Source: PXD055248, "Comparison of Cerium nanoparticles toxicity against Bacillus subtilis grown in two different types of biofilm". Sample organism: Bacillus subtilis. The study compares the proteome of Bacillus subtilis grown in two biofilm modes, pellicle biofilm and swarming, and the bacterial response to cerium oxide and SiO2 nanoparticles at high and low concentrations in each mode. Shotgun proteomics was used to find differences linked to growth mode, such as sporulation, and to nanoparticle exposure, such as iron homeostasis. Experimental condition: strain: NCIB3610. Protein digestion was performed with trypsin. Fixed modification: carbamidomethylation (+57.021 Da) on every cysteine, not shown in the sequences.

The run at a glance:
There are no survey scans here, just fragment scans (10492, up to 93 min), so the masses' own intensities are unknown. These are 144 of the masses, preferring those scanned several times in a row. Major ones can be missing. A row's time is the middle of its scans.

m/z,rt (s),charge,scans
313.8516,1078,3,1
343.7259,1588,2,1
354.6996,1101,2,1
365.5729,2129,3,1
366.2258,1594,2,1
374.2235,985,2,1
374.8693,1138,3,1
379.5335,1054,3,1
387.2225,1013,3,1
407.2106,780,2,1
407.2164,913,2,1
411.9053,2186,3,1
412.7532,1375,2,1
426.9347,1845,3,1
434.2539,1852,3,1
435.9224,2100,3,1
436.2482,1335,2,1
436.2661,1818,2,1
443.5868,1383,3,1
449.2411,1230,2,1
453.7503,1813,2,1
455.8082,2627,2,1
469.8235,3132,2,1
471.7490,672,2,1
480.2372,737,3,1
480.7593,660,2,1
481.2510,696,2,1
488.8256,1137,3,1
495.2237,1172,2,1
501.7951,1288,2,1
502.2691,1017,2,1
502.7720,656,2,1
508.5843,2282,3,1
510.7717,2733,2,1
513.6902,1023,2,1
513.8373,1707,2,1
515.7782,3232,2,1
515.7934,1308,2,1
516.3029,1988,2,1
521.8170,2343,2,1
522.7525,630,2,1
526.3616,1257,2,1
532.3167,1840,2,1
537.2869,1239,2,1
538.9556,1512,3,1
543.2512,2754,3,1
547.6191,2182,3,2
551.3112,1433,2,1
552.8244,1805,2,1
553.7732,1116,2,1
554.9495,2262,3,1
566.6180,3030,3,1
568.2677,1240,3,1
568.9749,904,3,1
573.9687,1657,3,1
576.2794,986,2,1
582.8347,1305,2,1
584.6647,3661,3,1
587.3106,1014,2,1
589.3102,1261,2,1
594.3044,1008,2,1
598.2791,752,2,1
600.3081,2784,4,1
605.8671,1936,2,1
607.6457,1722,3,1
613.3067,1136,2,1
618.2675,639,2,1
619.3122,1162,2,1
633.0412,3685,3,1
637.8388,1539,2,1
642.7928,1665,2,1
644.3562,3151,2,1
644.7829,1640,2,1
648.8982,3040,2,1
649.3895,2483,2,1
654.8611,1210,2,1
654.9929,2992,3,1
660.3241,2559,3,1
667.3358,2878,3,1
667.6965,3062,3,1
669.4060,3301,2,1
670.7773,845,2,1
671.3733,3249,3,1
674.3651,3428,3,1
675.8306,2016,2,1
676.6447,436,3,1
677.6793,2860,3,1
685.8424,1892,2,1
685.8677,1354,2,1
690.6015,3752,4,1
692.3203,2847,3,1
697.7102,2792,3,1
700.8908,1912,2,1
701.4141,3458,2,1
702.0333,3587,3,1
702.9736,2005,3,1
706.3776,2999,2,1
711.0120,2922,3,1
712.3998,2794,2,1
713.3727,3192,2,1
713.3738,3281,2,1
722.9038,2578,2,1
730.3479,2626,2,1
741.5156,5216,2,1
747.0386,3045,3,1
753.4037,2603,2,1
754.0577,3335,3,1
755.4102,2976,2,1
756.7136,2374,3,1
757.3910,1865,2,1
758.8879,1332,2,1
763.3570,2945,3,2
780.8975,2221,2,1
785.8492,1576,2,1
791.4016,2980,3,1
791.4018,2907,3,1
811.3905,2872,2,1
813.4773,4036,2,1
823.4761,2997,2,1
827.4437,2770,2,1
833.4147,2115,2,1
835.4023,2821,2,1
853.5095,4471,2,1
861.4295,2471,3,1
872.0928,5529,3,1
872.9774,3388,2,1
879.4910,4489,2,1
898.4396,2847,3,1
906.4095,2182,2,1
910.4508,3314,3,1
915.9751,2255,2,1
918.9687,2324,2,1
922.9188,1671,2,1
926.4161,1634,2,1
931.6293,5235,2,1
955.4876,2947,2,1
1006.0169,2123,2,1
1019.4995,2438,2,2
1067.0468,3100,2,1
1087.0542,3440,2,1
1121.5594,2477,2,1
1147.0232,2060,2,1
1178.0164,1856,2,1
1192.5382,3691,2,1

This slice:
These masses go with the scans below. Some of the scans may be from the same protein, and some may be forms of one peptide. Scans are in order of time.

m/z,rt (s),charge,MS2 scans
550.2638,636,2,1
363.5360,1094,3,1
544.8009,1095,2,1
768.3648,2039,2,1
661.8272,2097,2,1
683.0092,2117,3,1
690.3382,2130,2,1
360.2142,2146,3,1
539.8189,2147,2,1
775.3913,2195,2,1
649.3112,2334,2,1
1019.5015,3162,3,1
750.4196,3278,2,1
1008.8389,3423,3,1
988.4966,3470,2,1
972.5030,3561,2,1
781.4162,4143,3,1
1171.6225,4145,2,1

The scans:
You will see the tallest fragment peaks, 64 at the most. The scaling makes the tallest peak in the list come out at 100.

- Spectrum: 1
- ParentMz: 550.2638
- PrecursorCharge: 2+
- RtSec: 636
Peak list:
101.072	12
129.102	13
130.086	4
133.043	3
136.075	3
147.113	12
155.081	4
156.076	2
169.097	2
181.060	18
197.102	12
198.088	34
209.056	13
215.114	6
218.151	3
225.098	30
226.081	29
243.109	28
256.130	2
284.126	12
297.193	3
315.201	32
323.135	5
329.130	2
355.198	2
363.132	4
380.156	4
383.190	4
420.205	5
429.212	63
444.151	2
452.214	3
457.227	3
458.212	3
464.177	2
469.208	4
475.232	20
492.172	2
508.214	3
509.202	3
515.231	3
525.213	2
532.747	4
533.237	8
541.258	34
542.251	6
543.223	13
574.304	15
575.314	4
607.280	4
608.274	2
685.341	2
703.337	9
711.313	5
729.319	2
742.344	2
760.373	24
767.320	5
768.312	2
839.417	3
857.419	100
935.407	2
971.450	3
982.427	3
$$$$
Fragment annotation: y(1) +K = 147.113, y(2) +A = 218.151, y(3) +P = 315.201, y(4) +C = 475.232, y(5) +V = 574.304, y(6) +E = 703.337, y(7) +G = 760.373, y(8) +P = 857.419, y(8)(2+) = 429.212, y(9) +N = 971.450, b(2) +QN = 243.109, y(1)-H2O = 129.102, y(1)-NH3 = 130.086, y(3)-H2O = 297.193, y(4)-NH3 = 458.212, y(6)-H2O = 685.341, y(7)-H2O = 742.344, y(8)-H2O = 839.417, y(8)-H2O(2+) = 420.205, b(2)-H2O = 225.098, b(2)-NH3 = 226.081, b(3)-NH3 = 323.135, b(4)-NH3 = 380.156, b(5)-H2O = 508.214, b(5)-NH3 = 509.202, b(6)-H2O = 607.280, b(6)-NH3 = 608.274, b(7)-H2O = 767.320, b(7)-NH3 = 768.312, b(9)-H2O = 935.407, a(1) = 101.072, a(2) = 215.114, precursor-H2O(2+) = 541.258, PG internal = 155.081, PA internal = 169.097, PGE internal = 284.126, CPA internal = 329.130, PGEV internal = 383.190, PGEVC internal = 543.223, imm(C(cam)) = 133.043
Assignment: QNPGEVCPAK
Match probability: 0.99
Next best: n/a
From: Alkyl hydroperoxide reductase C (ahpC, P80239)

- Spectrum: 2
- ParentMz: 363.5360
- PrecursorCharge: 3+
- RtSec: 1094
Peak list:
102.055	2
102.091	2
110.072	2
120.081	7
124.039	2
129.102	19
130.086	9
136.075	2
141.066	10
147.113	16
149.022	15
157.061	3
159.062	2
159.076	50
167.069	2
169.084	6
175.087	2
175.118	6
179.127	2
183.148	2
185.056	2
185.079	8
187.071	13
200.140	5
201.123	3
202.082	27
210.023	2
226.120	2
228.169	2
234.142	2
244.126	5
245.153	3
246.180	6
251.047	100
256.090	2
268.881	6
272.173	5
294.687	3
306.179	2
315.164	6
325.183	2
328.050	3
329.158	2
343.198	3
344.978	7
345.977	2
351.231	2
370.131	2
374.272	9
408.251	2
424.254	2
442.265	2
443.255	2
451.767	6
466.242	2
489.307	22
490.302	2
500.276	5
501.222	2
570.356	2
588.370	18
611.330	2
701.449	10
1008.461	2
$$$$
Fragment annotation: y(1) +K = 147.113, y(2) +V = 246.180, y(3) +K = 374.272, y(4) +N[+0.9840] = 489.307, y(4)(2+) = 245.153, y(5) +V = 588.370, y(5)(2+) = 294.687, y(6) +L = 701.449, y(6)(2+) = 351.231, y(7)(2+) +N = 408.251, y(8)(2+) +S = 451.767, b(2) +DA = 187.071, b(5) +SNL = 501.222, y(1)-H2O = 129.102, y(1)-NH3 = 130.086, y(2)-H2O = 228.169, y(3)-NH3(2+) = 179.127, y(8)-NH3(2+) = 443.255, b(3)-H2O = 256.090, b(4)-H2O = 370.131, a(2) = 159.076, SNL internal = 315.164, VN[+0.9840]K internal = 343.198, VN[+0.9840]KV internal = 442.265
Assignment: DASNLVN[+0.9840]KVK
Match probability: 0.99
Next best: n/a
From: Alkyl hydroperoxide reductase C (ahpC, P80239)

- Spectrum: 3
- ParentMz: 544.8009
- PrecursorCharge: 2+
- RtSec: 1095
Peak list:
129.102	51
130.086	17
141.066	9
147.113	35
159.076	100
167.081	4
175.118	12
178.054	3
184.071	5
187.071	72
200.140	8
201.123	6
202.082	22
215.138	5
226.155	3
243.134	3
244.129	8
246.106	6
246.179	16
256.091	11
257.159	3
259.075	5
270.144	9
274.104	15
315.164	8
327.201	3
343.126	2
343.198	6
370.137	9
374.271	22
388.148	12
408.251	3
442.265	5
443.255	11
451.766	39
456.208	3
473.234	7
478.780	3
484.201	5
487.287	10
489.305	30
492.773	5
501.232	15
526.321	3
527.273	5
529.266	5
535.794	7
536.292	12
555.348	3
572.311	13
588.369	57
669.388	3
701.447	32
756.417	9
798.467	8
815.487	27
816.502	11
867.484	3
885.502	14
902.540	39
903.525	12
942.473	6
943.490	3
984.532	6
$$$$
Same neutral mass as scan 2, in a different charge state and at about the same time. Recurring here: that scan's y(1), y(2), y(3), y(4), y(5), y(6), y(7)(2+) and y(8)(2+).
Fragment annotation: y(1) +K = 147.113, y(2) +V = 246.179, y(3) +K = 374.271, y(4) +N[+0.9840] = 489.305, y(5) +V = 588.369, y(6) +L = 701.447, y(7) +N = 815.487, y(7)(2+) = 408.251, y(8) +S = 902.540, y(8)(2+) = 451.766, y(9)(2+) +A = 487.287, b(2) +DA = 187.071, b(3) +S = 274.104, b(4) +N = 388.148, b(5) +L = 501.232, b(9) = 942.473, y(1)-H2O = 129.102, y(1)-NH3 = 130.086, y(7)-NH3 = 798.467, y(8)-NH3 = 885.502, y(8)-NH3(2+) = 443.255, y(9)-NH3(2+) = 478.780, b(3)-H2O = 256.091, b(4)-H2O = 370.137, b(5)-NH3 = 484.201, a(2) = 159.076, a(3) = 246.106, a(5) = 473.234, precursor-H2O(2+) = 535.794, precursor-NH3(2+) = 536.292, SN-H2O internal = 184.071, SN internal = 202.082, N[+0.9840]K internal = 244.129, SNL internal = 315.164, NLV internal = 327.201, VN[+0.9840]K internal = 343.198, VN[+0.9840]KV internal = 442.265
Assignment: DASNLVN[+0.9840]KVK
Match probability: 0.99
Next best: n/a
From: Alkyl hydroperoxide reductase C (ahpC, P80239)

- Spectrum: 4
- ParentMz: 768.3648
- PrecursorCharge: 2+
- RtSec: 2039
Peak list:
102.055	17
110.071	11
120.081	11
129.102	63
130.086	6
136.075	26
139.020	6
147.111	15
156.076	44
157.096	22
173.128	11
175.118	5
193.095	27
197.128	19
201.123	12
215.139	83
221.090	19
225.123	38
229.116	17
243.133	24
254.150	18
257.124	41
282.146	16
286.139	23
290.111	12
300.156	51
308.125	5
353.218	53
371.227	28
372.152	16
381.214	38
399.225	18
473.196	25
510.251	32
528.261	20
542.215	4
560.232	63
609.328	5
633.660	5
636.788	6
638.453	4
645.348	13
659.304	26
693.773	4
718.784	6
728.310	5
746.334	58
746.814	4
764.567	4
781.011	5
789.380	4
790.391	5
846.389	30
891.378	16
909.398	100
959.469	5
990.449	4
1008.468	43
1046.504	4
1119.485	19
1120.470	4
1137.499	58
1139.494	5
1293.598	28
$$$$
Fragment annotation: y(1) +H = 156.076, y(2) +T = 257.124, y(3) +D = 372.152, y(4) +T = 473.196, y(5) +S = 560.232, y(6) +V = 659.304, y(7) +S = 746.334, y(8) +Y = 909.398, y(9) +V = 1008.468, y(10) +E = 1137.499, y(12) +GV = 1293.598, b(2) +EL = 243.133, b(3) +G = 300.156, b(4) +V = 399.225, b(5) +E = 528.261, b(7) +VY = 790.391, y(5)-H2O = 542.215, y(7)-H2O = 728.310, y(8)-H2O = 891.378, y(9)-H2O = 990.449, y(10)-H2O = 1119.485, b(2)-H2O = 225.123, b(3)-H2O = 282.146, b(4)-H2O = 381.214, b(5)-H2O = 510.251, b(6)-H2O = 609.328, a(1) = 102.055, a(2) = 215.139, a(4) = 371.227, GV-CO internal = 129.102, GV internal = 157.096, VE-CO internal = 201.123, VE internal = 229.116, GVE internal = 286.139, imm(H) = 110.071, imm(Y) = 136.075
Assignment: ELGVEVYSVSTDTH
Match probability: 0.99
Next best: n/a
From: Alkyl hydroperoxide reductase C (ahpC, P80239)

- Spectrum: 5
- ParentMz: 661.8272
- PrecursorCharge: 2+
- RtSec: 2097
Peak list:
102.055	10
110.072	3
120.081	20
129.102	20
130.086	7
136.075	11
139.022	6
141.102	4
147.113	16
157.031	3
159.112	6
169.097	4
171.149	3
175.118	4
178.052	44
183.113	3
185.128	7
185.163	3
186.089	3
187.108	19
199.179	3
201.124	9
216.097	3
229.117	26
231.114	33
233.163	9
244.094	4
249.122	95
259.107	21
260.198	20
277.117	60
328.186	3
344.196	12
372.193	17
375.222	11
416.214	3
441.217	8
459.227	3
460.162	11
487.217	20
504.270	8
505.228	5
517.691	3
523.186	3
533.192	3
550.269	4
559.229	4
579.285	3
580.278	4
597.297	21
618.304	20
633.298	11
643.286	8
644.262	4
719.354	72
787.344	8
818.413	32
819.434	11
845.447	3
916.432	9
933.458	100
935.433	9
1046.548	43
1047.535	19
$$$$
Fragment annotation: y(1) +K = 147.113, y(2) +L = 260.198, y(3) +D = 375.222, y(4) +E = 504.270, y(5) +N = 618.304, y(6) +T = 719.354, y(7) +V = 818.413, y(8) +D = 933.458, y(9) +I = 1046.548, y(10)(2+) +F = 597.297, b(2) +EF = 277.117, b(4) +ID = 505.228, y(1)-H2O = 129.102, y(1)-NH3 = 130.086, y(8)-NH3 = 916.432, b(2)-H2O = 259.107, b(3)-H2O = 372.193, b(4)-H2O = 487.217, a(1) = 102.055, a(2) = 249.122, VT-H2O internal = 183.113, VT internal = 201.124, TN internal = 216.097, ID internal = 229.117, NE internal = 244.094, IDV internal = 328.186, TNED internal = 460.162, imm(F) = 120.081
Assignment: EFIDVTNEDLK
Match probability: 0.99
Next best: n/a
From: Alkyl hydroperoxide reductase C (ahpC, P80239)

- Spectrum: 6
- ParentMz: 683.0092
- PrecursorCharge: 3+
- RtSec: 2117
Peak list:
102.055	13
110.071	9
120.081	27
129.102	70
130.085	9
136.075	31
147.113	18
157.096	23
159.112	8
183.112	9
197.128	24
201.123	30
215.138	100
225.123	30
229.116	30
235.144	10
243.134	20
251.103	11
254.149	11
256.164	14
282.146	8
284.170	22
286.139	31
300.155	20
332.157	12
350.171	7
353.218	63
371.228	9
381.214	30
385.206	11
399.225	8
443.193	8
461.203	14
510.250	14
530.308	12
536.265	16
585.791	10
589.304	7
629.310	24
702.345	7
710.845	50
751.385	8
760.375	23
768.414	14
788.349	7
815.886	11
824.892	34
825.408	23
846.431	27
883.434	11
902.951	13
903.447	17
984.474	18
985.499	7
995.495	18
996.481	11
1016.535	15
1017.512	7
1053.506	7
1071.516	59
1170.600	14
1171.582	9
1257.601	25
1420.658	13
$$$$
Compared with scan 4, the neutral mass is about 511.29 Da heavier. Recurring here: that scan's b(2), b(3) and b(4). Shifted by that mass: that scan's y(2) to 768.414 (y(6) here), y(3) to 883.434 (y(7) here), y(4) to 984.474 (y(8) here), y(5) to 1071.516 (y(9) here), y(6) to 1170.600 (y(10) here).
Fragment annotation: y(1) +K = 147.113, y(2) +H = 284.170, y(4) +FV = 530.308, y(6) +TH = 768.414, y(7) +D = 883.434, y(8) +T = 984.474, y(9) +S = 1071.516, y(9)(2+) = 536.265, y(10) +V = 1170.600, y(10)(2+) = 585.791, y(11) +S = 1257.601, y(11)(2+) = 629.310, y(12) +Y = 1420.658, y(12)(2+) = 710.845, y(13)(2+) +V = 760.375, y(14)(2+) +E = 824.892, y(16)(2+) +GV = 902.951, b(2) +EL = 243.134, b(3) +G = 300.155, b(4) +V = 399.225, y(1)-H2O = 129.102, y(1)-NH3 = 130.085, y(6)-NH3 = 751.385, y(9)-H2O = 1053.506, y(12)-NH3(2+) = 702.345, y(14)-H2O(2+) = 815.886, b(2)-H2O = 225.123, b(3)-H2O = 282.146, b(4)-H2O = 381.214, b(5)-H2O = 510.250, a(1) = 102.055, a(2) = 215.138, a(4) = 371.228, GV internal = 157.096, VE-CO internal = 201.123, VE internal = 229.116, YS internal = 251.103, GVE internal = 286.139, VYS-H2O internal = 332.157, VYS internal = 350.171, GVEV internal = 385.206, imm(H) = 110.071, imm(F) = 120.081, imm(Y) = 136.075, y(16)(2+)+i = 903.447
Assignment: ELGVEVYSVSTDTHFVHK
Match probability: 0.99
Next best: n/a
From: Alkyl hydroperoxide reductase C (ahpC, P80239)

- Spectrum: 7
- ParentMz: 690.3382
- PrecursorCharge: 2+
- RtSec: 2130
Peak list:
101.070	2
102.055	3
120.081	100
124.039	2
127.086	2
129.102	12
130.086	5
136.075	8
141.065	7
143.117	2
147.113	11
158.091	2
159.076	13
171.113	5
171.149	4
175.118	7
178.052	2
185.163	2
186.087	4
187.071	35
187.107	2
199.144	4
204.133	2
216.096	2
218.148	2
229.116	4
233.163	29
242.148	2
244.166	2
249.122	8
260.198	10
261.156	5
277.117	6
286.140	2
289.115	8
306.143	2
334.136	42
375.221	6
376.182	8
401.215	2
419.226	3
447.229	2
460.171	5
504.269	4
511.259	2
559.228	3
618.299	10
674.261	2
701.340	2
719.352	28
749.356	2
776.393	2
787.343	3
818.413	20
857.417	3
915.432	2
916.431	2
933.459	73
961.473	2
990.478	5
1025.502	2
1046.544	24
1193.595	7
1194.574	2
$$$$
Compared with scan 5, the neutral mass is about 57.02 Da heavier. Recurring here: scan 5's y(2), y(3), y(4), y(5), y(6), y(7), y(8) and y(9). Moved by the same mass: scan 5's b(2) to 334.136 (b(3) here).
Fragment annotation: y(1) +K = 147.113, y(2) +L = 260.198, y(3) +D = 375.221, y(4) +E = 504.269, y(5) +N = 618.299, y(6) +T = 719.352, y(7) +V = 818.413, y(8) +D = 933.459, y(9) +I = 1046.544, y(10) +F = 1193.595, b(2) +GE = 187.071, b(3) +F = 334.136, b(4) +I = 447.229, y(1)-H2O = 129.102, y(1)-NH3 = 130.086, y(6)-H2O = 701.340, y(8)-H2O = 915.432, y(8)-NH3 = 916.431, a(2) = 159.076, a(3) = 306.143, a(4) = 419.226, TN internal = 216.096, ID internal = 229.116, EF-CO internal = 249.122, EF internal = 277.117, imm(E) = 102.055, imm(F) = 120.081
Assignment: GEFIDVTNEDLK
Match probability: 0.99
Next best: n/a
From: Alkyl hydroperoxide reductase C (ahpC, P80239)

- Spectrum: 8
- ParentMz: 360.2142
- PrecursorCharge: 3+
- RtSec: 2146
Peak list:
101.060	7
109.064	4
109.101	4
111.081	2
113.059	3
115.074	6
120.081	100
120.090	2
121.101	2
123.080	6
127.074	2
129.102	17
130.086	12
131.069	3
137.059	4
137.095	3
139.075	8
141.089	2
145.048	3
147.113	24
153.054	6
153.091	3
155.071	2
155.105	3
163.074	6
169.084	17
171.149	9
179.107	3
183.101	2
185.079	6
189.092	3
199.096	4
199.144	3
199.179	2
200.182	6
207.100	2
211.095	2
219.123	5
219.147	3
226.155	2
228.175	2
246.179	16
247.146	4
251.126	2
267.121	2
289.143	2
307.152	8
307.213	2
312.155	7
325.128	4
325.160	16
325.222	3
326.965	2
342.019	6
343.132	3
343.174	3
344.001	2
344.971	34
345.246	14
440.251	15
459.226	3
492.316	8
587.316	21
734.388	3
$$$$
Fragment annotation: y(1) +K = 147.113, y(2) +V = 246.179, y(3) +V = 345.246, y(4) +F = 492.316, b(2) +KP = 226.155, b(3) +V = 325.222, b(4) +D = 440.251, b(5) +F = 587.316, b(6) +F = 734.388, y(1)-H2O = 129.102, y(1)-NH3 = 130.086, b(3)-H2O = 307.213, VV-CO internal = 171.149, VV internal = 199.144, PVD internal = 312.155, imm(F) = 120.081
Assignment: KPVDFFVVK
Match probability: 0.99
Next best: n/a
From: Phenylalanine--tRNA ligase beta subunit (pheT, P17922)

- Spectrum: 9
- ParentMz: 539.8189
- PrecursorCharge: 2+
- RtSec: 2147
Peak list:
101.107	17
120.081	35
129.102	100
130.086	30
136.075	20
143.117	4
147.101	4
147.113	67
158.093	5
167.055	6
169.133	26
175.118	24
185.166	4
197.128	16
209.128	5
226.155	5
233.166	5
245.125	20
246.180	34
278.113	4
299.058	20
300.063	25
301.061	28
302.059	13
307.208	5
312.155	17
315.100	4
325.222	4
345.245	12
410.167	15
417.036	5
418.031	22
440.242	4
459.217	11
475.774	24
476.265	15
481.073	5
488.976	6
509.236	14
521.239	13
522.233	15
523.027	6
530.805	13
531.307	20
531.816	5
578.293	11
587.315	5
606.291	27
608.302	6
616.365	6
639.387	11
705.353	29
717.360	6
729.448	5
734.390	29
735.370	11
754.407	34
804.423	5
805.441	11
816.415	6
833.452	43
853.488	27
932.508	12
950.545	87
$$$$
Same neutral mass as scan 8, in a different charge state and at about the same time. The peaks in common include that scan's b(2), b(3), b(4), b(5), b(6), y(1), y(2) and y(3).
Fragment annotation: y(1) +K = 147.113, y(2) +V = 246.180, y(3) +V = 345.245, y(5) +FF = 639.387, y(6) +D = 754.407, y(7) +V = 853.488, y(8) +P = 950.545, y(8)(2+) = 475.774, b(2) +KP = 226.155, b(3) +V = 325.222, b(4) +D = 440.242, b(5) +F = 587.315, b(6) +F = 734.390, b(7) +V = 833.452, b(8) +V = 932.508, y(1)-H2O = 129.102, y(1)-NH3 = 130.086, b(2)-NH3 = 209.128, b(3)-H2O = 307.208, b(6)-NH3 = 717.360, b(7)-NH3 = 816.415, a(1) = 101.107, precursor-H2O(2+) = 530.805, precursor-NH3(2+) = 531.307, PV-CO internal = 169.133, PV internal = 197.128, PVD internal = 312.155, DFF internal = 410.167, VDFF internal = 509.236, PVDFF internal = 606.291, PVDFFV internal = 705.353, imm(F) = 120.081
Assignment: KPVDFFVVK
Match probability: 0.99
Next best: n/a
From: Phenylalanine--tRNA ligase beta subunit (pheT, P17922)

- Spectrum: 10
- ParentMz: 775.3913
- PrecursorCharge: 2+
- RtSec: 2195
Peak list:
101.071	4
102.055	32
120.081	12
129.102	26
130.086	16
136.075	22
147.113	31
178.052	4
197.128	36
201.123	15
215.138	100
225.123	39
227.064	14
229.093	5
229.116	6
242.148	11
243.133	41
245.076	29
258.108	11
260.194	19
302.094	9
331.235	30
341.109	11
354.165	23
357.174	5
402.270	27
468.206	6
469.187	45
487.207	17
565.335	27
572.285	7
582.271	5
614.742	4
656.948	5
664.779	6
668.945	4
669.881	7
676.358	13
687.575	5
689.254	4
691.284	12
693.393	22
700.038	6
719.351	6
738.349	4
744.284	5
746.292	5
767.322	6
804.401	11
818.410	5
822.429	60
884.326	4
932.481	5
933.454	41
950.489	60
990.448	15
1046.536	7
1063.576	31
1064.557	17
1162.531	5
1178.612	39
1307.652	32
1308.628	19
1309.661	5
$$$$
Fragment annotation: y(1) +K = 147.113, y(2) +L = 260.194, y(3) +A = 331.235, y(4) +A = 402.270, y(5) +Y = 565.335, y(6) +Q = 693.393, y(7) +E = 822.429, y(8) +Q = 950.489, y(9) +L = 1063.576, y(10) +D = 1178.612, y(11) +E = 1307.652, b(2) +EL = 243.133, b(4) +ED = 487.207, y(1)-H2O = 129.102, y(1)-NH3 = 130.086, y(6)-NH3 = 676.358, y(8)-H2O = 932.481, y(8)-NH3 = 933.454, y(9)-NH3 = 1046.536, b(2)-H2O = 225.123, b(3)-H2O = 354.165, b(4)-H2O = 469.187, b(5)-H2O = 582.271, a(1) = 102.055, a(2) = 215.138, DL-CO internal = 201.123, ED-H2O internal = 227.064, DL internal = 229.116, LQ internal = 242.148, ED internal = 245.076, QE internal = 258.108, DLQ internal = 357.174, imm(Q) = 101.071, imm(Y) = 136.075
Assignment: ELEDLQEQYAALK
Match probability: 0.99
Next best: n/a
From: Alkyl hydroperoxide reductase C (ahpC, P80239)

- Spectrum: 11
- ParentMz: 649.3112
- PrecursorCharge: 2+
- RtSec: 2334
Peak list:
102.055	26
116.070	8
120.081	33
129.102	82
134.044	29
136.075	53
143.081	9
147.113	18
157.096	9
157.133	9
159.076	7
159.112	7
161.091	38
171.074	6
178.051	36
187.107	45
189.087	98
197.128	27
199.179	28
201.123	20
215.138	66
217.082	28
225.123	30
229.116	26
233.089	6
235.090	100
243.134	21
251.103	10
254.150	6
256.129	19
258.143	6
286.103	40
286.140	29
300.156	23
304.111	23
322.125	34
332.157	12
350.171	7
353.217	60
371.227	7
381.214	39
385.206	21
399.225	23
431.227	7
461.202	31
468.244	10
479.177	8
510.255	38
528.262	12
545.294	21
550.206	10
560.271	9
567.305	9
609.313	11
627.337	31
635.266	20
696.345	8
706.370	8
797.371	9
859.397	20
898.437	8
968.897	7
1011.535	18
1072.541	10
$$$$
Compared with scan 4, this peptide measures about 238.11 Da lighter. Shared peaks include that scan's b(2), b(3), b(4) and b(5). Shifted by that mass: scan 4's y(3) to 134.044 (y(1) here), y(4) to 235.090 (y(2) here), y(5) to 322.125 (y(3) here).
Fragment annotation: y(1) +D = 134.044, y(2) +T = 235.090, y(3) +S = 322.125, b(2) +EL = 243.134, b(3) +G = 300.156, b(4) +V = 399.225, b(5) +E = 528.262, b(6) +V = 627.337, y(2)-H2O = 217.082, y(3)-H2O = 304.111, b(2)-H2O = 225.123, b(4)-H2O = 381.214, b(5)-H2O = 510.255, b(6)-H2O = 609.313, a(1) = 102.055, a(2) = 215.138, a(4) = 371.227, GVE internal = 286.140, VYS internal = 350.171, GVEV internal = 385.206, imm(Y) = 136.075
Assignment: ELGVEVYSVSTD
Match probability: 0.99
Next best: n/a
From: Alkyl hydroperoxide reductase C (ahpC, P80239)

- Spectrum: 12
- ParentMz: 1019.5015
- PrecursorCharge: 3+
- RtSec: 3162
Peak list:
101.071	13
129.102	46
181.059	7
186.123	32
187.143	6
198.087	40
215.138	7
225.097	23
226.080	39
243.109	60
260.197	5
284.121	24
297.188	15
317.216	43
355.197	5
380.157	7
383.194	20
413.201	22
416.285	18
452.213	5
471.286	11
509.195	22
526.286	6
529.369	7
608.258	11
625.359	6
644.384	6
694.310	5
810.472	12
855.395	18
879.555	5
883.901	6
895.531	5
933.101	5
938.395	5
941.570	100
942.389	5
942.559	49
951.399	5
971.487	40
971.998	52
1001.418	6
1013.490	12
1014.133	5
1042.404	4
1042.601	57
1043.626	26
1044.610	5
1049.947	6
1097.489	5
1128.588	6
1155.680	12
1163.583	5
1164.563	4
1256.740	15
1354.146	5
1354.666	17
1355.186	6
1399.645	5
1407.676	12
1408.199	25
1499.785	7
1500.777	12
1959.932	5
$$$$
Fragment annotation: y(2) +KI = 260.197, y(3) +G = 317.216, y(4) +V = 416.285, y(5) +L = 529.369, y(9) = 941.570, y(9)(2+) = 471.286, y(10) +T = 1042.601, y(11) +L = 1155.680, y(12) +T = 1256.740, y(26)(2+) = 1407.676, b(2) +QN = 243.109, b(17)(2+) = 951.399, b(2)-H2O = 225.097, b(2)-NH3 = 226.080, b(4)-NH3 = 380.157, b(5)-NH3 = 509.195, b(6)-NH3 = 608.258, b(17)-H2O(2+) = 942.389, b(19)-NH3(2+) = 1049.947, a(1) = 101.071, precursor-H2O(3+) = 1013.490, GK internal = 186.123, TL-CO internal = 187.143, TL internal = 215.138, PGE internal = 284.121, PAK internal = 297.188, PGEV internal = 383.194, PSLD internal = 413.201, PSLDL internal = 526.286
Assignment: QNPGEVCPAKW[+31.9898]EEGGETLTPSLDLVGKI
Match probability: 0.35
Next best: n/a
From: Alkyl hydroperoxide reductase C (ahpC, P80239), if the peptide is right

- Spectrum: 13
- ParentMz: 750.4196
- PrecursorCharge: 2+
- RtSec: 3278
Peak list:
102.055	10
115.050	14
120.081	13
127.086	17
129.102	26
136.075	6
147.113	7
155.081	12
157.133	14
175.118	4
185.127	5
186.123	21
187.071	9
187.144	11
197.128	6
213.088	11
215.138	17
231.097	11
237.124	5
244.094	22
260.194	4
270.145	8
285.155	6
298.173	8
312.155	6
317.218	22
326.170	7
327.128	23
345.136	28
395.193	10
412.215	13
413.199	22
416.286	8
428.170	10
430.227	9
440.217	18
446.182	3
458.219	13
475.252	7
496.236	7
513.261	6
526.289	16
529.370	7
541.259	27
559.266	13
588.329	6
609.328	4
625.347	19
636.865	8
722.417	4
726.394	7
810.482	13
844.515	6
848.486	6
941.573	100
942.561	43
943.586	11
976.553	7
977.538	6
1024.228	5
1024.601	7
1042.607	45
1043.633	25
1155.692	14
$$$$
Fragment annotation: y(2) +KI = 260.194, y(3) +G = 317.218, y(4) +V = 416.286, y(5) +L = 529.370, y(8) +SLD = 844.515, y(9) +P = 941.573, y(10) +T = 1042.607, y(11) +L = 1155.692, b(2) +GG = 115.050, b(3) +E = 244.094, b(4) +T = 345.136, b(5) +L = 458.219, b(6) +T = 559.266, y(10)-H2O = 1024.601, b(4)-H2O = 327.128, b(5)-H2O = 440.217, b(6)-H2O = 541.259, a(5) = 430.227, GK internal = 186.123, GE internal = 187.071, TL-CO internal = 187.144, TL-H2O internal = 197.128, ET-H2O internal = 213.088, TL internal = 215.138, ET internal = 231.097, PSL internal = 298.173, PSLD internal = 413.199, imm(E) = 102.055
Assignment: GGETLTPSLDLVGKI
Match probability: 0.99
Next best: n/a
From: Alkyl hydroperoxide reductase C (ahpC, P80239)

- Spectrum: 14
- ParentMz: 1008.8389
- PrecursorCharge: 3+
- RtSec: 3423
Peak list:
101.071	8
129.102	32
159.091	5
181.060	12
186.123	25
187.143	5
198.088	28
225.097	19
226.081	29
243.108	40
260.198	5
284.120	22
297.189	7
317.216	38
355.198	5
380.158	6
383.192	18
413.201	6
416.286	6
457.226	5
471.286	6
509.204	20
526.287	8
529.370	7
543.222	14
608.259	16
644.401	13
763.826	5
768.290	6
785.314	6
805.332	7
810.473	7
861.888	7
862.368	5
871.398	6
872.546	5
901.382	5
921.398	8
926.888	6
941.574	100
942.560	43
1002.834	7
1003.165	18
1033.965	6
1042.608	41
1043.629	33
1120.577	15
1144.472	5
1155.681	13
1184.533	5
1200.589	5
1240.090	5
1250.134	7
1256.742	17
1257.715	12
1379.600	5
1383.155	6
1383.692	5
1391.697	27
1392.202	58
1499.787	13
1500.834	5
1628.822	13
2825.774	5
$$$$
Compared with scan 13, the neutral mass is about 1524.67 Da heavier. Shared peaks include that scan's y(2), y(3), y(4), y(5), y(9), y(10) and y(11).
Fragment annotation: y(2) +KI = 260.198, y(3) +G = 317.216, y(4) +V = 416.286, y(5) +L = 529.370, y(6) +D = 644.401, y(9) +PSL = 941.574, y(9)(2+) = 471.286, y(10) +T = 1042.608, y(11) +L = 1155.681, y(12) +T = 1256.742, y(21)(2+) = 1120.577, y(22)(2+) +C = 1200.589, y(23)(2+) +V = 1250.134, y(26)(2+) +PGE = 1391.697, b(2) +QN = 243.108, b(7) = 785.314, b(26)(2+) = 1383.155, b(2)-H2O = 225.097, b(2)-NH3 = 226.081, b(4)-NH3 = 380.158, b(5)-NH3 = 509.204, b(6)-NH3 = 608.259, b(7)-NH3 = 768.290, b(12)-NH3 = 1379.600, b(17)-NH3(2+) = 926.888, b(19)-NH3(2+) = 1033.965, a(1) = 101.071, precursor-H2O(3+) = 1002.834, precursor-NH3(3+) = 1003.165, GK internal = 186.123, PAK internal = 297.189, PGEV internal = 383.192, PSLD internal = 413.201, PSLDL internal = 526.287, PGEVC internal = 543.222, imm(W) = 159.091, y(26)(2+)+i = 1392.202
Assignment: QNPGEVCPAKWEEGGETLTPSLDLVGKI
Match probability: 0.90
Next best: n/a
From: Alkyl hydroperoxide reductase C (ahpC, P80239)

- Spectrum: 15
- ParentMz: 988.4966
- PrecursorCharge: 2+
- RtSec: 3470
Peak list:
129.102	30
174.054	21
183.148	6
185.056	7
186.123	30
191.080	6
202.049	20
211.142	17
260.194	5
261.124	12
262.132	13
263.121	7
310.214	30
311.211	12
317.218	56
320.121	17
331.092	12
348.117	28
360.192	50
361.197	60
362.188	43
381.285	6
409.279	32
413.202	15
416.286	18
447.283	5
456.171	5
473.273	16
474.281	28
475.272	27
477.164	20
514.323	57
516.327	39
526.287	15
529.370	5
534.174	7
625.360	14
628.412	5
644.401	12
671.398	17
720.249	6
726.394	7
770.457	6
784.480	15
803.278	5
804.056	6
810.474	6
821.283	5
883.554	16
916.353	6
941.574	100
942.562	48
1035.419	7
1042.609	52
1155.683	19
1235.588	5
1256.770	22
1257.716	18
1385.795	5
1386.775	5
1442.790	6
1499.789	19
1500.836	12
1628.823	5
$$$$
Compared with scan 13, this peptide measures about 476.15 Da heavier. The peaks in common include that scan's y(2), y(3), y(4), y(5), y(9), y(10) and y(11). Shifted by that mass: scan 13's b(3) to 720.249 (b(6) here), b(4) to 821.283 (b(7) here), b(6) to 1035.419 (b(9) here).
Fragment annotation: y(2) +KI = 260.194, y(3) +G = 317.218, y(4) +V = 416.286, y(5) +L = 529.370, y(6) +D = 644.401, y(9) +PSL = 941.574, y(10) +T = 1042.609, y(11) +L = 1155.683, y(12) +T = 1256.770, y(13) +E = 1385.795, y(14) +G = 1442.790, b(2) +W[+31.9898]E = 348.117, b(3) +E = 477.164, b(4) +G = 534.174, b(6) +GE = 720.249, b(7) +T = 821.283, b(9) +LT = 1035.419, b(7)-H2O = 803.278, b(8)-H2O = 916.353, a(1) = 191.080, a(2) = 320.121, PSLD internal = 413.202, PSLDL internal = 526.287
Assignment: W[+31.9898]EEGGETLTPSLDLVGKI
Match probability: 0.90
Next best: n/a
From: Alkyl hydroperoxide reductase C (ahpC, P80239)

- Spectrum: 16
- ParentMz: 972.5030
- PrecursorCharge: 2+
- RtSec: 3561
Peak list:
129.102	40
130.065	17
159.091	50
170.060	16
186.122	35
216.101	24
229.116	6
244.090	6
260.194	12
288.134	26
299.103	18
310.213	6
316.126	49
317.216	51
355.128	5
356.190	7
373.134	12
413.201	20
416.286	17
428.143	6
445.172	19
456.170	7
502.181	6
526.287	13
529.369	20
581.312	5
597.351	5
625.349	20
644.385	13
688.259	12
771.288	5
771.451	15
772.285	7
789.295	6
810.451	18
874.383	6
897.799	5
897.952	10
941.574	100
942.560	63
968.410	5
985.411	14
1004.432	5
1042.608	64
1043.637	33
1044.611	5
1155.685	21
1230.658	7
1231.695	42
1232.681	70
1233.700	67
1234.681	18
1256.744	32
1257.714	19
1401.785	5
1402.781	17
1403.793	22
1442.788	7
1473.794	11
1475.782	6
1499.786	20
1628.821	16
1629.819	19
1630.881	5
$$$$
Against scan 15, the neutral mass is about 31.99 Da lighter. Shared peaks include that scan's y(3), y(4), y(5), y(9), y(10), y(11), y(12) and y(14). Moved by the same mass: scan 15's b(2) to 316.126, b(3) to 445.172, b(4) to 502.181, b(6) to 688.259, b(7) to 789.295.
Fragment annotation: y(2) +KI = 260.194, y(3) +G = 317.216, y(4) +V = 416.286, y(5) +L = 529.369, y(6) +D = 644.385, y(9) +PSL = 941.574, y(10) +T = 1042.608, y(11) +L = 1155.685, y(12) +T = 1256.744, y(14) +GE = 1442.788, b(2) +WE = 316.126, b(3) +E = 445.172, b(4) +G = 502.181, b(6) +GE = 688.259, b(7) +T = 789.295, b(7)-H2O = 771.288, b(9)-H2O = 985.411, b(17)-H2O(2+) = 897.952, a(2) = 288.134, EGG internal = 244.090, EEGG internal = 373.134, PSLD internal = 413.201, PSLDL internal = 526.287, PSLDLV internal = 625.349, imm(W) = 159.091
Assignment: WEEGGETLTPSLDLVGKI
Match probability: 0.99
Next best: n/a
From: Alkyl hydroperoxide reductase C (ahpC, P80239)

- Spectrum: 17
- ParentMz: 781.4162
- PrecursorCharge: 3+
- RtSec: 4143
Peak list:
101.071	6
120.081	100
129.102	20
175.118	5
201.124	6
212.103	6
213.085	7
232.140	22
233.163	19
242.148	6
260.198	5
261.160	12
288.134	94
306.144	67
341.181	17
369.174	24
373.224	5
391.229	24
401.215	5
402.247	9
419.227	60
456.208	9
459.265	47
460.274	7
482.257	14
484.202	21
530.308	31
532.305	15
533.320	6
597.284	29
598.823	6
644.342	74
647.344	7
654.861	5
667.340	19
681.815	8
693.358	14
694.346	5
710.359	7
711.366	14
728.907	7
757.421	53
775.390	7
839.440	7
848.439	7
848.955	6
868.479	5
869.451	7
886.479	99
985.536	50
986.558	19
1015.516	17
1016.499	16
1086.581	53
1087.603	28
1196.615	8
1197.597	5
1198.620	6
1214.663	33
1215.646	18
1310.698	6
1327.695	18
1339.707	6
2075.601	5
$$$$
Fragment annotation: y(1) +R = 175.118, y(2) +G = 232.140, y(4) +GI = 402.247, y(5) +G = 459.265, y(6) +A = 530.308, y(7) +N = 644.342, y(8) +I = 757.421, y(9) +E = 886.479, y(10) +V = 985.536, y(11) +T = 1086.581, y(12) +Q = 1214.663, y(17)(2+) = 848.439, b(3) +GTF = 306.144, b(4) +I = 419.227, b(5) +I = 532.305, b(6) +D = 647.344, b(10) = 1015.516, y(9)-H2O = 868.479, y(9)-NH3 = 869.451, y(12)-H2O = 1196.615, y(12)-H2O(2+) = 598.823, y(13)-NH3 = 1310.698, y(17)-H2O(2+) = 839.440, b(3)-H2O = 288.134, b(4)-H2O = 401.215, b(13)-H2O = 1339.707, TV internal = 201.124, DP internal = 213.085, FI-CO internal = 233.163, IQ internal = 242.148, FI internal = 261.160, PDGV internal = 369.174, PDGVI internal = 482.257, imm(Q) = 101.071, imm(F) = 120.081
Assignment: GTFIIDPDGVIQTVEINAGGIGR
Match probability: 0.99
Next best: n/a
From: Alkyl hydroperoxide reductase C (ahpC, P80239)

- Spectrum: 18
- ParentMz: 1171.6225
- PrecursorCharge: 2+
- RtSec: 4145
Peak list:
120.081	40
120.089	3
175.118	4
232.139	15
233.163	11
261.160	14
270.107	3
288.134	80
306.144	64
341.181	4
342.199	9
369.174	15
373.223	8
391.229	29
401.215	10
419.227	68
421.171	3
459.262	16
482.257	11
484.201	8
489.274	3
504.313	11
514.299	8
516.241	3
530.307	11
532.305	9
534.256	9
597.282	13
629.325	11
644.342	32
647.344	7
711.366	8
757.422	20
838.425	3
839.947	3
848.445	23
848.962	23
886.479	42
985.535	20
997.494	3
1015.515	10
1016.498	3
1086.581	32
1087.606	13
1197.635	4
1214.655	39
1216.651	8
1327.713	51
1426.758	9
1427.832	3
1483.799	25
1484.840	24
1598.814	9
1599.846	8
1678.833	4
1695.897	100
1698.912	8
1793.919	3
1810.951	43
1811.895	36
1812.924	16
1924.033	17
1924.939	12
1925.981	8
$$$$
Same neutral mass as scan 17, in a different charge state and at about the same time. The peaks in common include that scan's y(6), y(7), y(8), y(9), y(10), y(11), y(12) and y(17)(2+).
Fragment annotation: y(1) +R = 175.118, y(2) +G = 232.139, y(5) +GGI = 459.262, y(6) +A = 530.307, y(7) +N = 644.342, y(8) +I = 757.422, y(9) +E = 886.479, y(10) +V = 985.535, y(11) +T = 1086.581, y(12) +Q = 1214.655, y(13) +I = 1327.713, y(15) +GV = 1483.799, y(16) +D = 1598.814, y(17) +P = 1695.897, y(17)(2+) = 848.445, y(18) +D = 1810.951, y(19) +I = 1924.033, b(3) +GTF = 306.144, b(4) +I = 419.227, b(5) +I = 532.305, b(6) +D = 647.344, b(10) = 1015.515, b(16) = 1698.912, b(17) +N = 1812.924, y(12)-NH3 = 1197.635, y(17)-NH3(2+) = 839.947, y(18)-NH3 = 1793.919, b(3)-H2O = 288.134, b(4)-H2O = 401.215, b(5)-H2O = 514.299, b(6)-H2O = 629.325, b(10)-H2O = 997.494, a(4) = 391.229, a(5) = 504.313, FI-CO internal = 233.163, FI internal = 261.160, PDG internal = 270.107, IID internal = 342.199, PDGV internal = 369.174, PDGVI internal = 482.257, imm(F) = 120.081
Assignment: GTFIIDPDGVIQTVEINAGGIGR
Match probability: 0.99
Next best: n/a
From: Alkyl hydroperoxide reductase C (ahpC, P80239)

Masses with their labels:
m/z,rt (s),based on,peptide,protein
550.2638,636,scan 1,QNPGEVCPAK,ahpC
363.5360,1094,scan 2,DASNLVN[+0.9840]KVK,ahpC
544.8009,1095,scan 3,DASNLVN[+0.9840]KVK,ahpC
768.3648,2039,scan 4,ELGVEVYSVSTDTH,ahpC
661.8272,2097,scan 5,EFIDVTNEDLK,ahpC
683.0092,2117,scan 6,ELGVEVYSVSTDTHFVHK,ahpC
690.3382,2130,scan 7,GEFIDVTNEDLK,ahpC
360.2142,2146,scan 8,KPVDFFVVK,pheT
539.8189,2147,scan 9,KPVDFFVVK,pheT
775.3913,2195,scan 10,ELEDLQEQYAALK,ahpC
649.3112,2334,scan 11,ELGVEVYSVSTD,ahpC
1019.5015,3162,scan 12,QNPGEVCPAKW[+31.9898]EEGGETLTPSLDLVGKI (only a guess),"ahpC, if the peptide is right"
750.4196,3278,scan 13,GGETLTPSLDLVGKI,ahpC
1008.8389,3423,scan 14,QNPGEVCPAKWEEGGETLTPSLDLVGKI,ahpC
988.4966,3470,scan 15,W[+31.9898]EEGGETLTPSLDLVGKI,ahpC
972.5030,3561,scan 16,WEEGGETLTPSLDLVGKI,ahpC
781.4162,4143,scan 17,GTFIIDPDGVIQTVEINAGGIGR,ahpC
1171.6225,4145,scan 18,GTFIIDPDGVIQTVEINAGGIGR,ahpC

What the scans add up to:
- Scans 1, 2, 3, 4, 5, 6, 7, 10, 11, 13, 14, 15, 16, 17 and 18: 12 peptides of Alkyl hydroperoxide reductase C (ahpC, P80239). These scans cover residues 19-30, 50-80, 121-153 and 160-187 of its 187 residues. Scan 12 may belong here too.